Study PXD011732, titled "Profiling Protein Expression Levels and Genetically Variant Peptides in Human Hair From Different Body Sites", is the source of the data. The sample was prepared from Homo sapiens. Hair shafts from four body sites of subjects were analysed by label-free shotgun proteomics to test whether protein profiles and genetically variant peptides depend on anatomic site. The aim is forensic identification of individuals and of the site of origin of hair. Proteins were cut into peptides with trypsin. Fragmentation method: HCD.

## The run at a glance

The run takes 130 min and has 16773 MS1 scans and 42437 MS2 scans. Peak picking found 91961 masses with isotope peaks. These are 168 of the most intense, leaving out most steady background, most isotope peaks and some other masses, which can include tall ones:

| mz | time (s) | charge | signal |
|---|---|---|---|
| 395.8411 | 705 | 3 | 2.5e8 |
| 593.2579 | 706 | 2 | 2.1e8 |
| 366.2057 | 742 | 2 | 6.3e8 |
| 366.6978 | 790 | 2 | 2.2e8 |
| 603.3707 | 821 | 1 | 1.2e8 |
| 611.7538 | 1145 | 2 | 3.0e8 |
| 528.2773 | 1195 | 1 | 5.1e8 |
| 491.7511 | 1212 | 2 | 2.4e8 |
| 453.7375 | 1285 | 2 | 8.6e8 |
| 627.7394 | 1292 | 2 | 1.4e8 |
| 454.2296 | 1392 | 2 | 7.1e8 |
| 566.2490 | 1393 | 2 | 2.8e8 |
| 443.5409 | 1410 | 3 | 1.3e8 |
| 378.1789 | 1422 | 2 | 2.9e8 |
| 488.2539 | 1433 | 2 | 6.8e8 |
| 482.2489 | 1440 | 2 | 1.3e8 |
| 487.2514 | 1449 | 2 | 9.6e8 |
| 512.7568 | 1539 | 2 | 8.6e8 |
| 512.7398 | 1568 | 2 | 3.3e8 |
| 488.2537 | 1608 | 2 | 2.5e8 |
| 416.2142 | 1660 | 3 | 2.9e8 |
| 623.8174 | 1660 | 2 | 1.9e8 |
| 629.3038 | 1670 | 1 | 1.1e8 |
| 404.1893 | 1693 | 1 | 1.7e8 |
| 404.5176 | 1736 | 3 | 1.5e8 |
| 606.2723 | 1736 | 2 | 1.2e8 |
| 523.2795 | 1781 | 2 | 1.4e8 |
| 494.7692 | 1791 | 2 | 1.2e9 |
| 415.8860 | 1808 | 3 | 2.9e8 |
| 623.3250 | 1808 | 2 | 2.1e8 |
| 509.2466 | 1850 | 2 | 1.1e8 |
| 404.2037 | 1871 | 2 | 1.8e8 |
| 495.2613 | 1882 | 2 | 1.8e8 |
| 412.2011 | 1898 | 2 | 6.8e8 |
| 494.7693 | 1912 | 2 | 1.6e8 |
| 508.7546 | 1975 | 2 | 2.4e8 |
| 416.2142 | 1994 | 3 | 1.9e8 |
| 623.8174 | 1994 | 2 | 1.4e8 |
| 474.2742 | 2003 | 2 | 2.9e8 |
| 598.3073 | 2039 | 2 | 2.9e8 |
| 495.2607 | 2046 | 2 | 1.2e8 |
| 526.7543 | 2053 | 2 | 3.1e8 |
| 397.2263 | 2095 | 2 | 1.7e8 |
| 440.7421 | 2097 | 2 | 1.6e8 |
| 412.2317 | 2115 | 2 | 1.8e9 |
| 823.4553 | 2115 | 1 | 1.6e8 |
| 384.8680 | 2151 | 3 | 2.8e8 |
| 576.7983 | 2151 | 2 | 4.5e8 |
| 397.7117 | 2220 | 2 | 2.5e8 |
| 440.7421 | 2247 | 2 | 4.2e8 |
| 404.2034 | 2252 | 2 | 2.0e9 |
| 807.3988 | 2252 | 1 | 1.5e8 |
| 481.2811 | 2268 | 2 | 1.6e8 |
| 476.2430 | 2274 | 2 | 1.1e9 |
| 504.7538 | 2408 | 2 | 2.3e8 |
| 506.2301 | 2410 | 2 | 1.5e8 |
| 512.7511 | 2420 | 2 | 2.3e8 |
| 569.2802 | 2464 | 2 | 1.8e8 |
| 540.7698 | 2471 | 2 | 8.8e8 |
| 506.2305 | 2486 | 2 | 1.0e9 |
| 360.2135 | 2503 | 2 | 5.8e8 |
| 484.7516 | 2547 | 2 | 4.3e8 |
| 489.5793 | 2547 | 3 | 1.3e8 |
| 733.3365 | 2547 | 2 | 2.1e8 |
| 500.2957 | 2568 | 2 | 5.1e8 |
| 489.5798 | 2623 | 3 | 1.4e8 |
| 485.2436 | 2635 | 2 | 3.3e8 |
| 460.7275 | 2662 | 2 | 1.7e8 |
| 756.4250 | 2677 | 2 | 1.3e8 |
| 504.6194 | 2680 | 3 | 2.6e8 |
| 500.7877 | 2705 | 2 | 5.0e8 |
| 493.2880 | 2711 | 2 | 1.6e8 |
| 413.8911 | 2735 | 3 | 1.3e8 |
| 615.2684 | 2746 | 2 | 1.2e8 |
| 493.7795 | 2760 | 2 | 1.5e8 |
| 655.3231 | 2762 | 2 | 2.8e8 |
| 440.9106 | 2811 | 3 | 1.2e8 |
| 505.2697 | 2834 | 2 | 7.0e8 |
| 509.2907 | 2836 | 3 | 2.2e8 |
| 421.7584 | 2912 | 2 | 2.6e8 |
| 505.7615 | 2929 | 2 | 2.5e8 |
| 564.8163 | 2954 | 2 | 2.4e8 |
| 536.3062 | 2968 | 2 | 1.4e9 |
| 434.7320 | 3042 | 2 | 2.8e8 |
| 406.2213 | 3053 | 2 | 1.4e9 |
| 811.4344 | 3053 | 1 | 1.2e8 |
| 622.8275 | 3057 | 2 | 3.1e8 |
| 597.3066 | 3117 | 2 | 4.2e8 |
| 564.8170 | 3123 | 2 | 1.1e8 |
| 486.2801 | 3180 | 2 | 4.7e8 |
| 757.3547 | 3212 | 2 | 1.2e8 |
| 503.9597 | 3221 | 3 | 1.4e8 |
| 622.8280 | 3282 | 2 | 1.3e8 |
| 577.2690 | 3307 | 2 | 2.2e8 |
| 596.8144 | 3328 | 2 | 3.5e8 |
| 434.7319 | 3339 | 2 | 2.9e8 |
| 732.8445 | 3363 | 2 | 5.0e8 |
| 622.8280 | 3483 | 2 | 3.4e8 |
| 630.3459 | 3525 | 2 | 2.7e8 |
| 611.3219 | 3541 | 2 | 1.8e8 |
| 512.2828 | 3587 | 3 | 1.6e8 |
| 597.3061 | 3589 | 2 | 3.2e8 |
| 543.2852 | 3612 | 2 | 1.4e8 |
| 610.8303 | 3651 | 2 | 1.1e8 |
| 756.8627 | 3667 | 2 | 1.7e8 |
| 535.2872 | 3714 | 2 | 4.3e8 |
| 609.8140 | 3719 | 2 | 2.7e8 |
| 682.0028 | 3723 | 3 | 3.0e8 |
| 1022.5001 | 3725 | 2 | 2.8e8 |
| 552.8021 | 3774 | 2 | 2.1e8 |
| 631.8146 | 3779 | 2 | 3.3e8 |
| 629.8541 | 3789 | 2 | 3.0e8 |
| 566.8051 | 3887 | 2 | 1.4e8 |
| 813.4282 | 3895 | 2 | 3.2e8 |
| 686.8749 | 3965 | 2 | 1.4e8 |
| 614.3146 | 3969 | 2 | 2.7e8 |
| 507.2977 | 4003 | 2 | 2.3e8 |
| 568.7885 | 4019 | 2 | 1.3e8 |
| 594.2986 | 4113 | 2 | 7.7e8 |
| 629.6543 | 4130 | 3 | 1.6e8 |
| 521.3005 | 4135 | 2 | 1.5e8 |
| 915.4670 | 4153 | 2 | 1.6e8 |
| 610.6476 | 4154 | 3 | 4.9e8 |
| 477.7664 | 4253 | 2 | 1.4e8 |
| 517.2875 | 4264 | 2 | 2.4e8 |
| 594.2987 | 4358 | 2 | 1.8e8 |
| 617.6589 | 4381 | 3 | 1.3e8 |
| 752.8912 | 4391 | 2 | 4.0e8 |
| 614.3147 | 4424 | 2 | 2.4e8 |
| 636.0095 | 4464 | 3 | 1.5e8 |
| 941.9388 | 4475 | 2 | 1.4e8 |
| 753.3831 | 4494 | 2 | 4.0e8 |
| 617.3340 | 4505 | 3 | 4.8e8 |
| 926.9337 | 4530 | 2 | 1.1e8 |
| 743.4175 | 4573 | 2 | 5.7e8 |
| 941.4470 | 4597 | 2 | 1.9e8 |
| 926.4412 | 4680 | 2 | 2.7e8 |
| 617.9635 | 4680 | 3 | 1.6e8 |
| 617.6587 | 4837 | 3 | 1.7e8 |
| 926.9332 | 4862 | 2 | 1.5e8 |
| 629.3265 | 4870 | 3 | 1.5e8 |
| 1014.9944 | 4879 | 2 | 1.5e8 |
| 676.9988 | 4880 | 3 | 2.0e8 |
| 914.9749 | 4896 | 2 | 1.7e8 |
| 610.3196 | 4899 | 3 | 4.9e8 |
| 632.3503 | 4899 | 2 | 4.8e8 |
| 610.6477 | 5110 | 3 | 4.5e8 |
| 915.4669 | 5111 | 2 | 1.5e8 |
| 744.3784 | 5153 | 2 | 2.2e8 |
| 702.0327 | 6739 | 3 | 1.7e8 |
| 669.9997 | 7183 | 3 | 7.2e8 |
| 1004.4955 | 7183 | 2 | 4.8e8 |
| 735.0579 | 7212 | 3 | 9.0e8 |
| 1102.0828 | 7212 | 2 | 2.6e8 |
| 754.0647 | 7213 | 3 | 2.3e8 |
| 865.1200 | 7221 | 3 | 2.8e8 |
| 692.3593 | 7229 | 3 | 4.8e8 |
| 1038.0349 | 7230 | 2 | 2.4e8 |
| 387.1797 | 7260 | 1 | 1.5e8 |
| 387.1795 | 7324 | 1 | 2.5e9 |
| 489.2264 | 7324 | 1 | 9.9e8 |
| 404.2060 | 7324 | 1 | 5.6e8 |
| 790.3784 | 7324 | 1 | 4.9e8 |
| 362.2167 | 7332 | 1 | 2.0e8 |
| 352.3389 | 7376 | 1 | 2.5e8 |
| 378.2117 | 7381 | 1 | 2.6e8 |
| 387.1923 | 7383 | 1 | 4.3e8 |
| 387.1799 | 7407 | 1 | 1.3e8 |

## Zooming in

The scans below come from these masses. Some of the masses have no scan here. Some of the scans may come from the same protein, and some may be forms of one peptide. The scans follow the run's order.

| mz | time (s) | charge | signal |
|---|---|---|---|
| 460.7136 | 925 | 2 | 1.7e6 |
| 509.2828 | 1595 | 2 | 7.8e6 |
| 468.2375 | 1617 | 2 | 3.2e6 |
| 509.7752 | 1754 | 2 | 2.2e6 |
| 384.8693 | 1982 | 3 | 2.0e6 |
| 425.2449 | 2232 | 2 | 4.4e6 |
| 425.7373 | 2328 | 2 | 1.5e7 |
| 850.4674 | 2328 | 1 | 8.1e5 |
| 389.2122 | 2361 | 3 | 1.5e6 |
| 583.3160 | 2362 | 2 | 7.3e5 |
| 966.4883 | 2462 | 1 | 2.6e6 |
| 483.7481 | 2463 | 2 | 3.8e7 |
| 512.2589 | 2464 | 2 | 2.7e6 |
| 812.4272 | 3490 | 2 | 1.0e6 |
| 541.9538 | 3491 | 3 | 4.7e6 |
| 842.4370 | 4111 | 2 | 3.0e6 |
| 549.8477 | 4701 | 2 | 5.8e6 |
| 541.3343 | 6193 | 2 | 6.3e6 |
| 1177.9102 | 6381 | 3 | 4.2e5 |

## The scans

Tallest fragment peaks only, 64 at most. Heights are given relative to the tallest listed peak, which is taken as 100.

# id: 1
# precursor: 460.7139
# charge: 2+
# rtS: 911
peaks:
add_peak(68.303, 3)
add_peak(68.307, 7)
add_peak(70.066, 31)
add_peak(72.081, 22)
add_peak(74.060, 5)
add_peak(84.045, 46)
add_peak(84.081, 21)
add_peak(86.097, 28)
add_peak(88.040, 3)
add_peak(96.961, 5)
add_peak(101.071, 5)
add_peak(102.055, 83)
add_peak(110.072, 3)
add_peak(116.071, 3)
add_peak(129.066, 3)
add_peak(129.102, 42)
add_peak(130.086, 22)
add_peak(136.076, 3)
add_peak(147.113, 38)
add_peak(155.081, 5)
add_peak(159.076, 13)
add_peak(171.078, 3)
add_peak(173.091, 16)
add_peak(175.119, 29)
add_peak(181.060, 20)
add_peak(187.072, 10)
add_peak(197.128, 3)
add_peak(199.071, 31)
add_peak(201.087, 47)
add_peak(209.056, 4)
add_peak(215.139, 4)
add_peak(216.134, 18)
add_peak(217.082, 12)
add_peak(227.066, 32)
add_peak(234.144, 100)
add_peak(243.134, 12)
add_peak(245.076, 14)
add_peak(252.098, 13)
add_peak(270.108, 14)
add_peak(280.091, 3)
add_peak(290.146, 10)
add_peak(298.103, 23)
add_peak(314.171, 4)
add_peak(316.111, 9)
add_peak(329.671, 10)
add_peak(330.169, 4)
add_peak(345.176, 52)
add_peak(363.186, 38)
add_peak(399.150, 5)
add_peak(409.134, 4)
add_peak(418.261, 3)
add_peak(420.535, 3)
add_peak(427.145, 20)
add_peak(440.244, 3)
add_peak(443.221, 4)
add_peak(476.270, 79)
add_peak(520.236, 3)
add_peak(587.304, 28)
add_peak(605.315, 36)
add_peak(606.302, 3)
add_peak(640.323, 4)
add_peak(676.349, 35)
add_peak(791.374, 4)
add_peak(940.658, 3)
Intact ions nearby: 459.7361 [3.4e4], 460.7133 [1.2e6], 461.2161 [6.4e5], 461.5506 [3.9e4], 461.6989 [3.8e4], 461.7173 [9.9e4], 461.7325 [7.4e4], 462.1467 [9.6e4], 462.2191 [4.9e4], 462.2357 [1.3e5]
Marked peaks: y1 at 147.11 | y2 at 234.14 | y3 at 363.19 | y4 at 476.27 | y5 at 605.32 | y6 at 676.35 | y7 at 791.37 | b2 at 245.08 | b3 at 316.11 | y1-H2O at 129.10 | y1-NH3 at 130.09 | y2-H2O at 216.13 | y3-H2O at 345.18 | y5-H2O at 587.30 | y6-H2O++ at 329.67 | y6-NH3++ at 330.17 | b2-H2O at 227.07 | b3-H2O at 298.10 | b4-H2O at 427.15 | a1 at 102.06 | a2 at 217.08 | internal N(+0.98)A-CO at 159.08 | internal AE-CO at 173.09 | internal N(+0.98)A at 187.07 | internal AE at 201.09 | internal EL-CO at 215.14 | internal EL at 243.13 | internal AEL at 314.17 | imm. E-H2O at 84.05 | imm. K-NH3 at 84.08 | imm. L/I at 86.10
Peptide: EN(+0.98)AELESK
Probability correct: 99%

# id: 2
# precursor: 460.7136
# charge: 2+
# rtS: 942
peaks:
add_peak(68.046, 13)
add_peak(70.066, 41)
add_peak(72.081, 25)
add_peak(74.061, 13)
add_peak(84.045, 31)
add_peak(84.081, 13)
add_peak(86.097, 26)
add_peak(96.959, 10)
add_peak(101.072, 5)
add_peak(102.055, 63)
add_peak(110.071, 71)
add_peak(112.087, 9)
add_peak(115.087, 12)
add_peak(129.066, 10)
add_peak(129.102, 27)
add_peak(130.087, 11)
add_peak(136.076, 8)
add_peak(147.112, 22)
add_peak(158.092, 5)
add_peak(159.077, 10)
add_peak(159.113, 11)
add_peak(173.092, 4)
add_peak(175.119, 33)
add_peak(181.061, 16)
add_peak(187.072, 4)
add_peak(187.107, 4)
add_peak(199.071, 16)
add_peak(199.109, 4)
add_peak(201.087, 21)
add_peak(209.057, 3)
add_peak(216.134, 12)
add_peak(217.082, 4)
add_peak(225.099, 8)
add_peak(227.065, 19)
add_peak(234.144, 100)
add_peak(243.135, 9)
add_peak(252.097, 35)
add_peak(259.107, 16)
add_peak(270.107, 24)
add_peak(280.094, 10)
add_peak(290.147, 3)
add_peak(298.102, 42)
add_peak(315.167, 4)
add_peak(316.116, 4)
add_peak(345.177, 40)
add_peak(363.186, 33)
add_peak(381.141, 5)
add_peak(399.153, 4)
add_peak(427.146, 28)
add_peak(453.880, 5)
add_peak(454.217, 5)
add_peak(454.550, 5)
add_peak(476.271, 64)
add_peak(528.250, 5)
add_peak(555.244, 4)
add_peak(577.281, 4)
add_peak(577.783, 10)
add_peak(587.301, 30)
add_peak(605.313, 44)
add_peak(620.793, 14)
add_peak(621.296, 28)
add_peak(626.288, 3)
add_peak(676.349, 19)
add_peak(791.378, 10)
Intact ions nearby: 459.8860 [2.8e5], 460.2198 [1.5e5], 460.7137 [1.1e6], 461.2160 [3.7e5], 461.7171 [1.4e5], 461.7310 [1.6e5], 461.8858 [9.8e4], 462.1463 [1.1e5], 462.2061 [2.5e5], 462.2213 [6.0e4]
The same precursor as scan 1. Shared peaks include that scan's b3, y1, y2, y3, y4, y5, y6 and y7.
Marked peaks: y1 at 147.11 | y2 at 234.14 | y3 at 363.19 | y4 at 476.27 | y5 at 605.31 | y6 at 676.35 | y7 at 791.38 | b3 at 316.12 | y1-H2O at 129.10 | y1-NH3 at 130.09 | y2-H2O at 216.13 | y3-H2O at 345.18 | y5-H2O at 587.30 | b2-H2O at 227.07 | b3-H2O at 298.10 | b4-H2O at 427.15 | a1 at 102.06 | a2 at 217.08 | internal N(+0.98)A-CO at 159.08 | internal AE-CO at 173.09 | internal N(+0.98)A at 187.07 | internal AE at 201.09 | internal EL at 243.14 | imm. E-H2O at 84.05 | imm. K-NH3 at 84.08 | imm. L/I at 86.10
Peptide: EN(+0.98)AELESK
Probability correct: 99%

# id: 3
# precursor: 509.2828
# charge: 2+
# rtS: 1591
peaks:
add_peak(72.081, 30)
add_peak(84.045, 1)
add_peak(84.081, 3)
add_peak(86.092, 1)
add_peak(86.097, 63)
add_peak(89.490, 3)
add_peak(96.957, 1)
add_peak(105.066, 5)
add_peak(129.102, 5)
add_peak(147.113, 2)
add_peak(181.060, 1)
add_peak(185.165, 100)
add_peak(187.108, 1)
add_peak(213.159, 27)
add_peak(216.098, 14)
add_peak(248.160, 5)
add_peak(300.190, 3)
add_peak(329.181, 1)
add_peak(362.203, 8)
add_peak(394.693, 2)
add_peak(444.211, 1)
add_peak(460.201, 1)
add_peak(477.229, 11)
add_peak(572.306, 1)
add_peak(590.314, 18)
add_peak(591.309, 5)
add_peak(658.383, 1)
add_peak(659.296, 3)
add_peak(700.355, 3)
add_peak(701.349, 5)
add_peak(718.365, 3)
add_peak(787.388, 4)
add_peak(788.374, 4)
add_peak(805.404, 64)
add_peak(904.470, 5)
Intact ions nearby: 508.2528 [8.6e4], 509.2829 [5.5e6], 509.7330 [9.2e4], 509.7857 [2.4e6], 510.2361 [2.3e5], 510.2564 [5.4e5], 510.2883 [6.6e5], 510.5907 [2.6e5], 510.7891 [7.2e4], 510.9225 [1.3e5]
Marked peaks: y1 at 147.11 | y2 at 248.16 | y3 at 362.20 | y4 at 477.23 | y5 at 590.31 | y6 at 718.37 | y7 at 805.40 | y8 at 904.47 | b2 at 213.16 | b3 at 300.19 | y1-H2O at 129.10 | y4-NH3 at 460.20 | y5-H2O at 572.31 | y6-H2O at 700.36 | y6-NH3 at 701.35 | y7-H2O at 787.39 | y7-NH3 at 788.37 | y7-NH3++ at 394.69 | a2 at 185.17 | internal VS at 187.11 | internal SQ at 216.10 | internal SQI at 329.18 | internal SQID at 444.21 | imm. V at 72.08 | imm. Q-NH3 at 84.05 | imm. K-NH3 at 84.08 | imm. L/I at 86.10
Peptide: LVSQIDNTK
Probability correct: 99%

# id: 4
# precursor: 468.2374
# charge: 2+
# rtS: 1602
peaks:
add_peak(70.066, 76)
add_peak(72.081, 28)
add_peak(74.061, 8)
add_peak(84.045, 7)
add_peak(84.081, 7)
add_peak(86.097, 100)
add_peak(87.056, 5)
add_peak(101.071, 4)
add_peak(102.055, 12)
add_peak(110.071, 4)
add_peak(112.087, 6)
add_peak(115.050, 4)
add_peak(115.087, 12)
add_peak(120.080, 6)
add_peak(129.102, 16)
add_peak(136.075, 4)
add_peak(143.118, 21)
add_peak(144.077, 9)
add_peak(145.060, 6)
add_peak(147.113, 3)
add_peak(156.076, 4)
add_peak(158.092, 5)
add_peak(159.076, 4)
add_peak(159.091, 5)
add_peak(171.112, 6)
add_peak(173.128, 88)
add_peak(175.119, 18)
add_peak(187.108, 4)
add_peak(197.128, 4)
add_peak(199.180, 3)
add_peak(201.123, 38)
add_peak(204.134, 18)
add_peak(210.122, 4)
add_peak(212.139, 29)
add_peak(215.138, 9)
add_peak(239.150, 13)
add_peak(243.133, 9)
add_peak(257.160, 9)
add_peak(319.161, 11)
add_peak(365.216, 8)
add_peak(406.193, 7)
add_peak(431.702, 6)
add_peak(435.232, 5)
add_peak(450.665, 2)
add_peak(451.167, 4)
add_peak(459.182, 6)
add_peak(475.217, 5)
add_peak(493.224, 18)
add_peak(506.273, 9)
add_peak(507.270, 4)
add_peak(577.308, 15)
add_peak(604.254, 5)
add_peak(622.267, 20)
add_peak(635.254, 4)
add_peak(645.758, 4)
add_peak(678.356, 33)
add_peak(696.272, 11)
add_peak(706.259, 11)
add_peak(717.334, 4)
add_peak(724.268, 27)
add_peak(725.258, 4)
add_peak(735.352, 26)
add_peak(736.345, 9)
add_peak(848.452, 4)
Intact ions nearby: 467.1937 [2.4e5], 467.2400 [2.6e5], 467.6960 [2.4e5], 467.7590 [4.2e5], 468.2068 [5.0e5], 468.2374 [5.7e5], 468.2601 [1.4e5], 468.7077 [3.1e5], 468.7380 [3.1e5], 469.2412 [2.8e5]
Marked peaks: y1 at 147.11 | y2 at 204.13 | y3 at 319.16 | y4 at 406.19 | y5 at 493.22 | y6 at 622.27 | y7 at 735.35 | b2 at 201.12 | y1-H2O at 129.10 | y2-NH3 at 187.11 | y5-H2O at 475.22 | y6-H2O at 604.25 | y7-H2O at 717.33 | a2 at 173.13 | internal LE-CO at 215.14 | internal LE at 243.13 | imm. E-H2O at 84.05 | imm. K-NH3 at 84.08 | imm. L/I at 86.10 | imm. E at 102.06
Peptide: SLLESSDGK
Probability correct: 99%

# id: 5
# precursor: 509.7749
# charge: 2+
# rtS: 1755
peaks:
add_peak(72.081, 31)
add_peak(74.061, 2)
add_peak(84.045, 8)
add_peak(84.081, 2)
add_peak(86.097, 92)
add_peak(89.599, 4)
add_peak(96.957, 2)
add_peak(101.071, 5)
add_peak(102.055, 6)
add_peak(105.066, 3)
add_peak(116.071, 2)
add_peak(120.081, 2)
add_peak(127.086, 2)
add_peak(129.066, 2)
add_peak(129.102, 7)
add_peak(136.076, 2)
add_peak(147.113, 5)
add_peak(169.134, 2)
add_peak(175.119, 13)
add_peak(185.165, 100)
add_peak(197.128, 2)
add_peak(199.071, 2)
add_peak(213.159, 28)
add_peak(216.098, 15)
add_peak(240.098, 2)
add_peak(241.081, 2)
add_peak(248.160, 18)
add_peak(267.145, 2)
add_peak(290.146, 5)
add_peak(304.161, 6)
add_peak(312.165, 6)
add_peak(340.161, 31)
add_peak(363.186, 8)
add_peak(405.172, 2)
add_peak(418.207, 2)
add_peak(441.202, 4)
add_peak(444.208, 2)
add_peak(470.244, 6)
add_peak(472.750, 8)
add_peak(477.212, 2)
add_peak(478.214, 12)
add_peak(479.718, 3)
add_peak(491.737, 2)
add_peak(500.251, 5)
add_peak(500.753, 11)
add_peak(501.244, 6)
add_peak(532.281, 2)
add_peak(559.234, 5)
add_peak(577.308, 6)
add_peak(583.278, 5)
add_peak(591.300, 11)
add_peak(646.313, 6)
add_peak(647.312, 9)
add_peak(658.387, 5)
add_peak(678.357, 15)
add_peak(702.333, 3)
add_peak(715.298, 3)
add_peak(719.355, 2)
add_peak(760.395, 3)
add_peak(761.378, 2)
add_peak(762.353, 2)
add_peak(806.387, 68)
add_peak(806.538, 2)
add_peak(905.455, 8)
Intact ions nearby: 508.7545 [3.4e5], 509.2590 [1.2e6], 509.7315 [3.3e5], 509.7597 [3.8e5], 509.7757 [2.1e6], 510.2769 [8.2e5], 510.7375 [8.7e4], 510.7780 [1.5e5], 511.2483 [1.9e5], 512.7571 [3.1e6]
Compared with scan 3, this peptide measures about 0.98 Da heavier. Shared peaks include that scan's b2, y1 and y2. Shifted by that mass: that scan's y3 to 363.19, y4 to 478.21, y5 to 591.30, y6 to 719.36, y7 to 806.39.
Marked peaks: y1 at 147.11 | y2 at 248.16 | y3 at 363.19 | y4 at 478.21 | y5 at 591.30 | y6 at 719.36 | y7 at 806.39 | y8 at 905.46 | b2 at 213.16 | y1-H2O at 129.10 | y6-NH3 at 702.33 | a2 at 185.17 | internal SQ at 216.10 | internal SQID at 444.21 | imm. V at 72.08 | imm. T at 74.06 | imm. Q-NH3 at 84.05 | imm. K-NH3 at 84.08 | imm. L/I at 86.10 | imm. Q at 101.07
Peptide: LVSQIDN(+0.98)TK
Probability correct: 99%

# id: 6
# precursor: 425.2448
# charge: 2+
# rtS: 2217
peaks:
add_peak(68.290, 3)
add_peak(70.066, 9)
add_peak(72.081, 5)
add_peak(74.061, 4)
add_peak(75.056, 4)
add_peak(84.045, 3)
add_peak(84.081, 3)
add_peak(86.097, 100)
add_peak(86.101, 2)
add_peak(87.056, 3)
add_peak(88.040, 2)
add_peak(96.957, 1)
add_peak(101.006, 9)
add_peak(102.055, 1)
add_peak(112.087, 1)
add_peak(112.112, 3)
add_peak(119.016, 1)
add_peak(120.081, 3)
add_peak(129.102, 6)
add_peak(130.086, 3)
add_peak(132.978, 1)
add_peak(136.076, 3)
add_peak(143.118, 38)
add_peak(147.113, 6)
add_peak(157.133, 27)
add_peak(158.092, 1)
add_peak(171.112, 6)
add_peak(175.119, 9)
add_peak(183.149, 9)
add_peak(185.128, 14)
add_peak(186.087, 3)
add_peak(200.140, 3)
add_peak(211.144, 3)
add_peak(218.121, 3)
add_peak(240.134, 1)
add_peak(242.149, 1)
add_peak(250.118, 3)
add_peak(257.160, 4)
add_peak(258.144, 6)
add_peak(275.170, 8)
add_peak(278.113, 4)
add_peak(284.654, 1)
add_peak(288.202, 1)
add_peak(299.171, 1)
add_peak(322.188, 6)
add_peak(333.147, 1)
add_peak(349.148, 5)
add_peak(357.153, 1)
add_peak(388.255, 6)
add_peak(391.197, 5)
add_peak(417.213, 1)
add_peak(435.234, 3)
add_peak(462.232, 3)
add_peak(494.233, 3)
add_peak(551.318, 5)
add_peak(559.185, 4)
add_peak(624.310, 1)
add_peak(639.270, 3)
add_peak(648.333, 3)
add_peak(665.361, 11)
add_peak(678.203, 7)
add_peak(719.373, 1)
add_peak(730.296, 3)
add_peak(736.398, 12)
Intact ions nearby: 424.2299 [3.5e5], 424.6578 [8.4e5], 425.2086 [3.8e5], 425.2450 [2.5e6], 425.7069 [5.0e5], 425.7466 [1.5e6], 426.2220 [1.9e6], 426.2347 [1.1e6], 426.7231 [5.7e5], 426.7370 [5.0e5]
Marked peaks: y1 at 147.11 | y2 at 275.17 | y3 at 388.26 | y4 at 551.32 | y5 at 665.36 | y6 at 736.40 | b2 at 185.13 | b3 at 299.17 | b4 at 462.23 | y1-H2O at 129.10 | y1-NH3 at 130.09 | y2-H2O at 257.16 | y2-NH3 at 258.14 | y5-NH3 at 648.33 | y6-NH3 at 719.37 | a2 at 157.13 | internal AN-CO at 158.09 | internal AN at 186.09 | internal LQ at 242.15 | internal NY-CO at 250.12 | internal NY at 278.11 | internal ANY at 349.15 | internal NYL at 391.20 | imm. Q-NH3 at 84.05 | imm. K-NH3 at 84.08 | imm. L/I at 86.10 | imm. N at 87.06 | imm. Y at 136.08
Peptide: LANYLQK
Probability correct: 99%

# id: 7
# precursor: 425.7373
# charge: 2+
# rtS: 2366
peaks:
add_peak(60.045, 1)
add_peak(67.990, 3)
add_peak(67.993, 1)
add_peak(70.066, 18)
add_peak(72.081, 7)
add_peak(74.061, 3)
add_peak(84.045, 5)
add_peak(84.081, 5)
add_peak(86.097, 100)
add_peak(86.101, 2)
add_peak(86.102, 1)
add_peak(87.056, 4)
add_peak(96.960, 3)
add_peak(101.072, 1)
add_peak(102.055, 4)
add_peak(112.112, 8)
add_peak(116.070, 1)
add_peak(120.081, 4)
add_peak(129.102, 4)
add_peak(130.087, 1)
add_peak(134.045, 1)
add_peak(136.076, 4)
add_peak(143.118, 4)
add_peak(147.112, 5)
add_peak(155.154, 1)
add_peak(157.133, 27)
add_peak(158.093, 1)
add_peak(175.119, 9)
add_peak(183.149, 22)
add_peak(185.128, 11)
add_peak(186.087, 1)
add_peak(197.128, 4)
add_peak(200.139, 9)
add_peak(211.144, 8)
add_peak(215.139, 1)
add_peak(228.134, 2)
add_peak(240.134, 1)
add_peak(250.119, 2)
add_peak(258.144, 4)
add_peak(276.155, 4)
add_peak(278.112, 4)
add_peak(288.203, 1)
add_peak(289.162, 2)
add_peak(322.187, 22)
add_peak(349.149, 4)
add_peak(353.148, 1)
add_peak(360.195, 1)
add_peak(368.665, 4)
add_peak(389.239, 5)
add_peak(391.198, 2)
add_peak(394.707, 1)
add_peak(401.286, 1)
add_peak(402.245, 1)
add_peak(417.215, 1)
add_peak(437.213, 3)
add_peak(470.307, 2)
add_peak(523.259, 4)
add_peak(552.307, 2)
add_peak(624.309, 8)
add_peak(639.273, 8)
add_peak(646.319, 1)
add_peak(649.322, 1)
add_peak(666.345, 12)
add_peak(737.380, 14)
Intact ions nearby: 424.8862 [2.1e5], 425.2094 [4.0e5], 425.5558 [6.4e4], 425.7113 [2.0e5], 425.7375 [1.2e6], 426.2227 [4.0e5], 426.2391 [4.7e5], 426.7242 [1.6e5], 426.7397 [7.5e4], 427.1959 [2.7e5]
Marked peaks: y1 at 147.11 | y2 at 276.16 | y3 at 389.24 | y4 at 552.31 | y5 at 666.35 | y6 at 737.38 | b2 at 185.13 | y1-H2O at 129.10 | y1-NH3 at 130.09 | y2-H2O at 258.14 | y5-NH3 at 649.32 | a2 at 157.13 | internal AN-CO at 158.09 | internal AN at 186.09 | internal NY-CO at 250.12 | internal NY at 278.11 | internal ANY at 349.15 | internal NYL at 391.20 | imm. E-H2O at 84.05 | imm. K-NH3 at 84.08 | imm. L/I at 86.10 | imm. N at 87.06 | imm. E at 102.06 | imm. Y at 136.08
Peptide: LANYLEK
Probability correct: 85%

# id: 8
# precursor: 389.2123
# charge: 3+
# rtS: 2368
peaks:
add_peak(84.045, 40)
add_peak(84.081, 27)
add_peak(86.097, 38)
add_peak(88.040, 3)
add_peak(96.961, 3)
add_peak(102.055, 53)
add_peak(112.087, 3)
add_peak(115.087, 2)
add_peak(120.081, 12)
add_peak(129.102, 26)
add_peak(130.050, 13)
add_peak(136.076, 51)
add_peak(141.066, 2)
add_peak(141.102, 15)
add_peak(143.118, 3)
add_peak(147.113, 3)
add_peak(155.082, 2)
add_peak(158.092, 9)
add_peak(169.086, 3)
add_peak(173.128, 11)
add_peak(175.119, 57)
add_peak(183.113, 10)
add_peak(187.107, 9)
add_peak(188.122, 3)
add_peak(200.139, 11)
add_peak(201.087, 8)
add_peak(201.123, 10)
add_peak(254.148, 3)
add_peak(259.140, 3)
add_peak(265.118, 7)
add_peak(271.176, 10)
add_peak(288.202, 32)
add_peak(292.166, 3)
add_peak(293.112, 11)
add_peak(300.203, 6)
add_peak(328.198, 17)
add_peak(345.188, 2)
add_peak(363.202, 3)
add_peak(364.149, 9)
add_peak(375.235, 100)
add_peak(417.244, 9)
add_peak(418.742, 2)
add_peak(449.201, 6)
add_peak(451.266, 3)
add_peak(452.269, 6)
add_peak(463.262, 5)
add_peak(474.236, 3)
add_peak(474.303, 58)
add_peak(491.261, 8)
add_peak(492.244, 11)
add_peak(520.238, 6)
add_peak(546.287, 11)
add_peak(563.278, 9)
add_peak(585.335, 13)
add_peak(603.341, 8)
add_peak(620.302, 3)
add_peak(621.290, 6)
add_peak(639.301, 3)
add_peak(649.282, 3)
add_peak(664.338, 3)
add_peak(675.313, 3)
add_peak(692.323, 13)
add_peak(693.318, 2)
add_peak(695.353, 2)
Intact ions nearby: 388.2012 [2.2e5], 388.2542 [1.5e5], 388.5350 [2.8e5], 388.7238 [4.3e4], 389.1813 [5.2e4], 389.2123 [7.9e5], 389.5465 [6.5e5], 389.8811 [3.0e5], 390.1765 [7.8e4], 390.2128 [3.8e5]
Marked peaks: y1 at 175.12 | y2 at 288.20 | y3 at 375.24 | y3++ at 188.12 | y4 at 474.30 | y5 at 603.34 | b2 at 200.14 | b3 at 363.20 | b4 at 492.24 | b5 at 563.28 | b6 at 692.32 | y1-NH3 at 158.09 | y2-NH3 at 271.18 | y5-H2O at 585.34 | b2-NH3 at 183.11 | b3-H2O at 345.19 | b4-H2O at 474.24 | internal SL-CO at 173.13 | internal VS at 187.11 | internal EA at 201.09 | internal SL at 201.12 | internal YE-CO at 265.12 | internal KY at 292.17 | internal YE at 293.11 | internal YEA at 364.15 | imm. E-H2O at 84.05 | imm. K-NH3 at 84.08 | imm. L/I at 86.10 | imm. E at 102.06 | imm. R-NH3 at 112.09 | imm. Y at 136.08
Peptide: AKYEAEVSLR
Probability correct: 99%

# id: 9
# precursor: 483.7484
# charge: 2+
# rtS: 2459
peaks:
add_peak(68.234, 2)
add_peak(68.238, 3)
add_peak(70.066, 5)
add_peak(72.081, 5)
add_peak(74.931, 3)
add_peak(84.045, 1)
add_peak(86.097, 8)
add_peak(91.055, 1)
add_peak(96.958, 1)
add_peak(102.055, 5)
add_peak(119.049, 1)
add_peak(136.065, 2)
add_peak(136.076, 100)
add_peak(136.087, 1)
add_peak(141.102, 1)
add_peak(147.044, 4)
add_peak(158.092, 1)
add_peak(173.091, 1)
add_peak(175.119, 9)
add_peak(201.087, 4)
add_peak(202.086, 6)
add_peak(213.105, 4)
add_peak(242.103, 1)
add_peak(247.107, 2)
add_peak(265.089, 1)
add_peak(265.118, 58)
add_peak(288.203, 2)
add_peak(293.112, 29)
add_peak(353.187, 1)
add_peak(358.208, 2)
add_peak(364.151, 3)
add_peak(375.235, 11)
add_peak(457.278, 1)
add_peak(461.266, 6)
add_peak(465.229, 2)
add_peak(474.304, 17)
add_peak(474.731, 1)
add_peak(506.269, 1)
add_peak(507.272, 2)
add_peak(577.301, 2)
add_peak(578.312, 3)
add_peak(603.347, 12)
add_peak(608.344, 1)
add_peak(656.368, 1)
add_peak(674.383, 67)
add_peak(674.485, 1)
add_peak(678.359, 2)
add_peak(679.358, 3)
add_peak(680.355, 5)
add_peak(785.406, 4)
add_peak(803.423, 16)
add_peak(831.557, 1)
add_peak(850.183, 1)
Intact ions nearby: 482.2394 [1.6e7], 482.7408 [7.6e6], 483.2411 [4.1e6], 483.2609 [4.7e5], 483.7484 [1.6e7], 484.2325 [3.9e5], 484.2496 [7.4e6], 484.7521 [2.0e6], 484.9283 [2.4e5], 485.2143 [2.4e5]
Compared with scan 8, the neutral mass is about 199.13 Da lighter. Recurring here: scan 8's y1, y2, y3, y4 and y5. Moved by the same mass: that scan's b4 to 293.11 (b2 here), b5 to 364.15 (b3 here).
Marked peaks: y1 at 175.12 | y2 at 288.20 | y3 at 375.24 | y4 at 474.30 | y5 at 603.35 | y6 at 674.38 | y7 at 803.42 | b2 at 293.11 | b3 at 364.15 | y1-NH3 at 158.09 | y3-NH3 at 358.21 | y4-NH3 at 457.28 | y6-H2O at 656.37 | a2 at 265.12 | internal EA-CO at 173.09 | internal EA at 201.09 | imm. V at 72.08 | imm. E-H2O at 84.05 | imm. L/I at 86.10 | imm. E at 102.06 | imm. Y at 136.08
Peptide: YEAEVSLR
Probability correct: 99%

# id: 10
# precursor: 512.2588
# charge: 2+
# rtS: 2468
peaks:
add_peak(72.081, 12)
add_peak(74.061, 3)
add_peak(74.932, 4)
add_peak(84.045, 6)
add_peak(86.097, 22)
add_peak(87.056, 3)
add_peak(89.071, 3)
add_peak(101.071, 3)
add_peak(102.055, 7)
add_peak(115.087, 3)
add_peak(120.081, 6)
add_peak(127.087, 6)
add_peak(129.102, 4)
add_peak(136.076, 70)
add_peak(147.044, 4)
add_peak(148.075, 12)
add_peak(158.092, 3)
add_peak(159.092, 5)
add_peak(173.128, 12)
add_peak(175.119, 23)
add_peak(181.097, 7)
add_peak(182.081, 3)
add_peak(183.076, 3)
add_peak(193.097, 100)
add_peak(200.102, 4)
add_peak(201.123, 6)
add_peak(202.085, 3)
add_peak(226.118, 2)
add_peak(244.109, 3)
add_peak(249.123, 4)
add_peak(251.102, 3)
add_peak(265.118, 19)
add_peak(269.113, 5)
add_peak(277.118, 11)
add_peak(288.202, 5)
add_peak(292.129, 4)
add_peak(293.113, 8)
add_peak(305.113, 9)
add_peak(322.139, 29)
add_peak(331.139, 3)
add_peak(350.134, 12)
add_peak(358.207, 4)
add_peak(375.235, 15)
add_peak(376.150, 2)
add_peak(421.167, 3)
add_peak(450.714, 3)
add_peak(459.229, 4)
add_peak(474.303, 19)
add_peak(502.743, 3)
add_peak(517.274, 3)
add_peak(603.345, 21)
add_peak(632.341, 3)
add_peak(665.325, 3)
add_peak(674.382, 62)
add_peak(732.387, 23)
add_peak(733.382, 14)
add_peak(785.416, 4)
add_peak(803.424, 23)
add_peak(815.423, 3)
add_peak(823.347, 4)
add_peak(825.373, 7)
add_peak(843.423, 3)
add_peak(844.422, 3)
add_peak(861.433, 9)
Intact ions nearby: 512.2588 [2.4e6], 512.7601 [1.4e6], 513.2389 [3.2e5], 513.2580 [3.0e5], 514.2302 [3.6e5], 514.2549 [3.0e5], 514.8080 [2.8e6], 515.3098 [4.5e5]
Compared with scan 9, this peptide measures about 57.02 Da heavier. Recurring here: scan 9's y1, y2, y3, y4, y5, y6 and y7. Shifted by that mass: that scan's b2 to 350.13, b3 to 421.17.
Marked peaks: y1 at 175.12 | y2 at 288.20 | y3 at 375.24 | y4 at 474.30 | y5 at 603.35 | y6 at 674.38 | y7 at 803.42 | b2 at 350.13 | b3 at 421.17 | y1-NH3 at 158.09 | y3-NH3 at 358.21 | y7-H2O at 785.42 | a1 at 193.10 | a2 at 322.14 | internal SL-CO at 173.13 | internal SL at 201.12 | imm. V at 72.08 | imm. E-H2O at 84.05 | imm. L/I at 86.10 | imm. E at 102.06 | imm. Y at 136.08
Peptide: (+57.02)-YEAEVSLR
Probability correct: 90%

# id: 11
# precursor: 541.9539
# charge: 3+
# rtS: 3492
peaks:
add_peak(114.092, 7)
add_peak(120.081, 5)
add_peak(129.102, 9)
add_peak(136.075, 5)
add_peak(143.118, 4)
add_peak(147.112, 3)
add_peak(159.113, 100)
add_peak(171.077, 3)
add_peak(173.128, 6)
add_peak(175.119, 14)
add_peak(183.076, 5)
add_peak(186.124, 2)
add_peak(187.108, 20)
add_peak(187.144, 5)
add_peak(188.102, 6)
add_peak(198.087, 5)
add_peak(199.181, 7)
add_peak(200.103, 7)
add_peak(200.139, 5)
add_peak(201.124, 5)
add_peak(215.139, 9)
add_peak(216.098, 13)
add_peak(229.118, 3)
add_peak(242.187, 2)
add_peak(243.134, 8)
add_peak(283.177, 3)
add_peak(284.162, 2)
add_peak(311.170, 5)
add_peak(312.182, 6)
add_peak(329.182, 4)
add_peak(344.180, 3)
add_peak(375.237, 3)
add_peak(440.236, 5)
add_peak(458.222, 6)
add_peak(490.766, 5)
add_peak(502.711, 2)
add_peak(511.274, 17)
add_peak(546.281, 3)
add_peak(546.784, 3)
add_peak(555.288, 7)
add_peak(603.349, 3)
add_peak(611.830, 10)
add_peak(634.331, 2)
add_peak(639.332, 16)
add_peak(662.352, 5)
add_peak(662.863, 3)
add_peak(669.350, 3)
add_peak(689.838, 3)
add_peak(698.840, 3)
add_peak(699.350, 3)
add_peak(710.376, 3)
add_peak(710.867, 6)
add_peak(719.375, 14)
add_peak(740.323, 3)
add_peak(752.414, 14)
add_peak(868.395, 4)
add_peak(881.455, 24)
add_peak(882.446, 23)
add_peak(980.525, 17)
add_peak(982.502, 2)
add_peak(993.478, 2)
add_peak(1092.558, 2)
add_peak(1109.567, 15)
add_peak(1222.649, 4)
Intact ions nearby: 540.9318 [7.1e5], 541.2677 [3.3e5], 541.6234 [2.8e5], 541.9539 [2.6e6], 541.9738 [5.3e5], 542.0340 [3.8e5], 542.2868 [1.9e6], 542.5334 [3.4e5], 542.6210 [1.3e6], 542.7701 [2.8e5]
Marked peaks: y1 at 175.12 | y3 at 440.24 | y4 at 511.27 | y5 at 639.33 | y6 at 752.41 | y7 at 881.46 | y8 at 980.53 | y8++ at 490.77 | y9 at 1109.57 | y9++ at 555.29 | y10 at 1222.65 | y10++ at 611.83 | y11++ at 662.35 | y12++ at 719.38 | b2 at 187.11 | y9-H2O++ at 546.28 | y12-H2O++ at 710.38 | y12-NH3++ at 710.87 | a2 at 159.11 | internal TL-CO at 187.14 | internal NT-CO at 188.10 | internal NT-H2O at 198.09 | internal QA at 200.10 | internal EV-CO at 201.12 | internal TL at 215.14 | internal NT at 216.10 | internal EV at 229.12 | internal LE at 243.13 | internal NTL-H2O at 311.17 | internal NTL at 329.18 | internal TLE at 344.18 | internal NTLE at 458.22 | y9-H2O++ 13C at 546.78
Peptide: SVNTLEVELQAQHR
Probability correct: 99%

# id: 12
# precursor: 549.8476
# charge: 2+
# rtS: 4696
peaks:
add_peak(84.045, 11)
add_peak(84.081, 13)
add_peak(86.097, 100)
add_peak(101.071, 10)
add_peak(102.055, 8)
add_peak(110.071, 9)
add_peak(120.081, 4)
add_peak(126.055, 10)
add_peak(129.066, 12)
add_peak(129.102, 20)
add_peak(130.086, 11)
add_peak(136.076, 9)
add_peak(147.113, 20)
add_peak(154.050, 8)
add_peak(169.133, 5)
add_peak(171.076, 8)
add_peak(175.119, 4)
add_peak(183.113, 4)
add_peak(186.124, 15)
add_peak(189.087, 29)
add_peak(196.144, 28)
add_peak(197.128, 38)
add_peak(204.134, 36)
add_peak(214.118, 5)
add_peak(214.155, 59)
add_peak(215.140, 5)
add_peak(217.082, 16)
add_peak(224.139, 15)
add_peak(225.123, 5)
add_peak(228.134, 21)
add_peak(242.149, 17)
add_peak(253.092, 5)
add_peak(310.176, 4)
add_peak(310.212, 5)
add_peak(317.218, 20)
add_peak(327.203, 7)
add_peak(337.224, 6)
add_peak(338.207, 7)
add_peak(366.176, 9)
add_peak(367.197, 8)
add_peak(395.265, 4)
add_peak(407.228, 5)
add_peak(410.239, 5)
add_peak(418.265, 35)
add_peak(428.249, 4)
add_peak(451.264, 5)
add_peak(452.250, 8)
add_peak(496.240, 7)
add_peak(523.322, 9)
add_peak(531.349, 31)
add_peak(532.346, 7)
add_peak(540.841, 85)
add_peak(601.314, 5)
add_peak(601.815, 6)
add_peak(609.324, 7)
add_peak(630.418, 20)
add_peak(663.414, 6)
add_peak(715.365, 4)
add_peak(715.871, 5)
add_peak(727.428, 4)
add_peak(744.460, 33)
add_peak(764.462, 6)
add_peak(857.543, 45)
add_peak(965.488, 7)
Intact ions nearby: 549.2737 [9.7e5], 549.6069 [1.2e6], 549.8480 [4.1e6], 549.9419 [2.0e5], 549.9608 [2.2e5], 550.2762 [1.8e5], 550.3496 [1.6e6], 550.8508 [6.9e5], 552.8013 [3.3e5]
Marked peaks: y1 at 147.11 | y2 at 204.13 | y3 at 317.22 | y4 at 418.27 | y5 at 531.35 | y6 at 630.42 | y7 at 744.46 | y8 at 857.54 | b2 at 242.15 | y1-H2O at 129.10 | y1-NH3 at 130.09 | y2-H2O at 186.12 | y7-NH3 at 727.43 | b2-H2O at 224.14 | b2-NH3 at 225.12 | b3-H2O at 337.22 | b3-NH3 at 338.21 | b4-H2O at 451.26 | b4-NH3 at 452.25 | b6-H2O at 663.41 | b7-H2O at 764.46 | a1 at 101.07 | a2 at 214.16 | parent-H2O++ at 540.84 | internal LT-H2O at 197.13 | internal NV at 214.12 | internal LT at 215.14 | internal LN at 228.13 | internal LNV at 327.20 | internal NVLT at 428.25 | imm. Q-NH3 at 84.05 | imm. K-NH3 at 84.08 | imm. L/I at 86.10
Peptide: QILNVLTLGK
Probability correct: 99%

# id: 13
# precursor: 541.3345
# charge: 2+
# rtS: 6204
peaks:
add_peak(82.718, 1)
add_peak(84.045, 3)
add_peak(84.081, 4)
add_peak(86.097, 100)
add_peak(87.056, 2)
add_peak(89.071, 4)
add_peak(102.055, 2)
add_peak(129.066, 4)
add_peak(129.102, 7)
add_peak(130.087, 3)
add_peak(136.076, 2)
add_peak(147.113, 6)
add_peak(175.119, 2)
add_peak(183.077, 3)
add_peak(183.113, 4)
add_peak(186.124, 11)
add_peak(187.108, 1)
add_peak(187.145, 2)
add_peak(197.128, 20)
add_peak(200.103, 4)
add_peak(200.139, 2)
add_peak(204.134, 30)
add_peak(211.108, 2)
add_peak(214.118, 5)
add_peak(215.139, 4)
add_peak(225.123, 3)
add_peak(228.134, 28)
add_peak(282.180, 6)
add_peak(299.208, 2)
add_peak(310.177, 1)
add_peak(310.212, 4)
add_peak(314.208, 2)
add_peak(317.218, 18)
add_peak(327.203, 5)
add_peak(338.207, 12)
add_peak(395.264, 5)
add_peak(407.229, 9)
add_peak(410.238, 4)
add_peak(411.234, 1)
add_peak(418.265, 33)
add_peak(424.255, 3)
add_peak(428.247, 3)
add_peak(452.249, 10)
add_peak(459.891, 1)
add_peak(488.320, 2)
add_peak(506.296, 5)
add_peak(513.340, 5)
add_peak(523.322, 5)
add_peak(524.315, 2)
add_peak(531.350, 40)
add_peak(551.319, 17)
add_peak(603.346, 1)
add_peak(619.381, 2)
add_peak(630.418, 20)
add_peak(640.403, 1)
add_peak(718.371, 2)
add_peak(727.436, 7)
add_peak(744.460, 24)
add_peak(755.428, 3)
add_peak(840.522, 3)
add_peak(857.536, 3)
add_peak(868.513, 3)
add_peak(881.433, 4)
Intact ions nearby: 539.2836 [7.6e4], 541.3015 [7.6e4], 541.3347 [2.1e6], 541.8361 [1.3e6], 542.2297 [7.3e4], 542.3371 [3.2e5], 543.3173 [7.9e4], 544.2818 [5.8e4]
Against scan 12, the neutral mass is about 17.03 Da lighter. Shared peaks include scan 12's y1, y2, y3, y4, y5, y6, y7 and y8. Moved by the same mass: scan 12's b2 to 225.12.
Marked peaks: y1 at 147.11 | y2 at 204.13 | y3 at 317.22 | y4 at 418.27 | y5 at 531.35 | y6 at 630.42 | y7 at 744.46 | y8 at 857.54 | b2 at 225.12 | b3 at 338.21 | b4 at 452.25 | b5 at 551.32 | y1-H2O at 129.10 | y1-NH3 at 130.09 | y2-H2O at 186.12 | y2-NH3 at 187.11 | y3-H2O at 299.21 | y5-H2O at 513.34 | y7-NH3 at 727.44 | y8-NH3 at 840.52 | a1 at 84.05 | a2 at 197.13 | a3 at 310.21 | a4 at 424.26 | a5 at 523.32 | internal LT-CO at 187.15 | internal LN-CO at 200.14 | internal NV at 214.12 | internal LT at 215.14 | internal LN at 228.13 | internal VLT at 314.21 | internal LNV at 327.20 | internal NVLT at 428.25 | imm. K-NH3 at 84.08 | imm. L/I at 86.10 | imm. N at 87.06
Peptide: (-17.03)-QILNVLTLGK
Probability correct: 99%

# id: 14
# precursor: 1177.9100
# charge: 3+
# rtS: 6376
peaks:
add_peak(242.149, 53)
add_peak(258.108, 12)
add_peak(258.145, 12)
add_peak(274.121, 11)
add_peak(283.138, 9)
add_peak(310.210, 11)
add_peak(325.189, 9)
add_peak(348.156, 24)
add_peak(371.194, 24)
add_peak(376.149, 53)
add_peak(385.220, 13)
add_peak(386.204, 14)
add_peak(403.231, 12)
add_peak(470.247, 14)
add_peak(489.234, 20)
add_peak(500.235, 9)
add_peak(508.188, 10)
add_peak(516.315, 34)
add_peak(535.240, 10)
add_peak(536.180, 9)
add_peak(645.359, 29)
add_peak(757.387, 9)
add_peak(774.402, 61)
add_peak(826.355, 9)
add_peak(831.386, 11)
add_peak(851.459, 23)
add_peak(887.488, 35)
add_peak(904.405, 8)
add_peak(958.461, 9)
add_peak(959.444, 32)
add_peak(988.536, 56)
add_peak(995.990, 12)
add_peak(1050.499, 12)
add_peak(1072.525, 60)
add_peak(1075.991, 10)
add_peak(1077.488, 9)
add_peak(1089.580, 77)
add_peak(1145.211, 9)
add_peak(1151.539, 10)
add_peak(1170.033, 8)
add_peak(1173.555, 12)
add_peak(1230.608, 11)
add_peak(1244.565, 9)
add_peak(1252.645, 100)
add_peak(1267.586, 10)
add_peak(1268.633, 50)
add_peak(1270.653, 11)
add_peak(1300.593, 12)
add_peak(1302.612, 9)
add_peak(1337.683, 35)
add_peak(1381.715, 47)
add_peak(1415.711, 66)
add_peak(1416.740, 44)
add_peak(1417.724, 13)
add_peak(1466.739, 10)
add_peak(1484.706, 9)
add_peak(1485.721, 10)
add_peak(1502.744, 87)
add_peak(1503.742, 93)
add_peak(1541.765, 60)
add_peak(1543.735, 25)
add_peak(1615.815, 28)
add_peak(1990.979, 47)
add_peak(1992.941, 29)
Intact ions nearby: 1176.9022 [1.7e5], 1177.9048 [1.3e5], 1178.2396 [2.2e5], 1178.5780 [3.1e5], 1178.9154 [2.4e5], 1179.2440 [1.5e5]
Marked peaks: y3 at 403.23 | y4 at 516.32 | y5 at 645.36 | y6 at 774.40 | y7 at 887.49 | y8 at 988.54 | y9 at 1089.58 | y10 at 1252.65 | y11 at 1415.71 | y12 at 1502.74 | y13 at 1615.82 | y16 at 1990.98 | y16++ at 995.99 | y20++ at 1230.61 | b2 at 242.15 | b3 at 371.19 | b4 at 500.24 | b8 at 959.44 | b9 at 1072.53 | b11 at 1268.63 | b12 at 1381.72 | b13 at 1541.77 | y2-NH3 at 258.15 | y3-H2O at 385.22 | y3-NH3 at 386.20 | y12-NH3 at 1485.72 | y19-NH3++ at 1173.56 | b18-NH3++ at 1050.50 | internal QE at 258.11 | internal LC(+57.02) at 274.12 | internal PDY at 376.15 | internal PVLC(+57.02) at 470.25 | internal PDYL at 489.23 | internal C(+57.02)PDY at 536.18 | y12 13C at 1503.74
Peptide: IQEESN(+0.98)KELPVLC(+57.02)PDYLSYYTTIEELQQK
Probability correct: 95%

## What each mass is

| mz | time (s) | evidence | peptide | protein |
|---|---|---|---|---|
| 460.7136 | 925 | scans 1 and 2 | EN(+0.98)AELESK | KRT39 (or a close relative) |
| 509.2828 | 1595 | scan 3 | LVSQIDNTK | KRT39 (or a close relative) |
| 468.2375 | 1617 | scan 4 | SLLESSDGK | KRT39 (or a close relative) |
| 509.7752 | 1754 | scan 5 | LVSQIDN(+0.98)TK | KRT39 (or a close relative) |
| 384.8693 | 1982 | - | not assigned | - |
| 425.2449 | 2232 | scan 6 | LANYLQK | KRT39 (or a close relative) |
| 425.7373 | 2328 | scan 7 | LANYLEK | KRT38 (or a close relative) |
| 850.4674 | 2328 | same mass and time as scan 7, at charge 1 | LANYLEK | KRT38 (or a close relative) |
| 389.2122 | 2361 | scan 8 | AKYEAEVSLR | KRT39 (or a close relative) |
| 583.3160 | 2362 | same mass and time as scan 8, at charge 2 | AKYEAEVSLR | KRT39 (or a close relative) |
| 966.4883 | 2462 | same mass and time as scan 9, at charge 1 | YEAEVSLR | KRT39 (or a close relative) |
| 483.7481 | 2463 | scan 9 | YEAEVSLR | KRT39 (or a close relative) |
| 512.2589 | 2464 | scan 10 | (+57.02)-YEAEVSLR | KRT39 (or a close relative) |
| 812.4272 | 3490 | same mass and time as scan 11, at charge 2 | SVNTLEVELQAQHR | KRT39 (or a close relative) |
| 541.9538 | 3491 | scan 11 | SVNTLEVELQAQHR | KRT39 (or a close relative) |
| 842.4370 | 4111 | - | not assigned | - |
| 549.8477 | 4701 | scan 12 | QILNVLTLGK | KRT39 (or a close relative) |
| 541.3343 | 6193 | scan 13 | (-17.03)-QILNVLTLGK | KRT39 (or a close relative) |
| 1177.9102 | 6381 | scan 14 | IQEESN(+0.98)KELPVLC(+57.02)PDYLSYYTTIEELQQK | KRT39 (or a close relative) |

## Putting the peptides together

- Scans 1, 2, 3, 4, 5, 6, 8, 9, 10, 11, 12, 13 and 14: 9 peptides of Keratin, type I cytoskeletal 39 (KRT39, Q6A163). These scans cover residues 107-113, 120-156, 167-175, 183-192, 204-213, 318-331 and 398-406 of its 491 residues.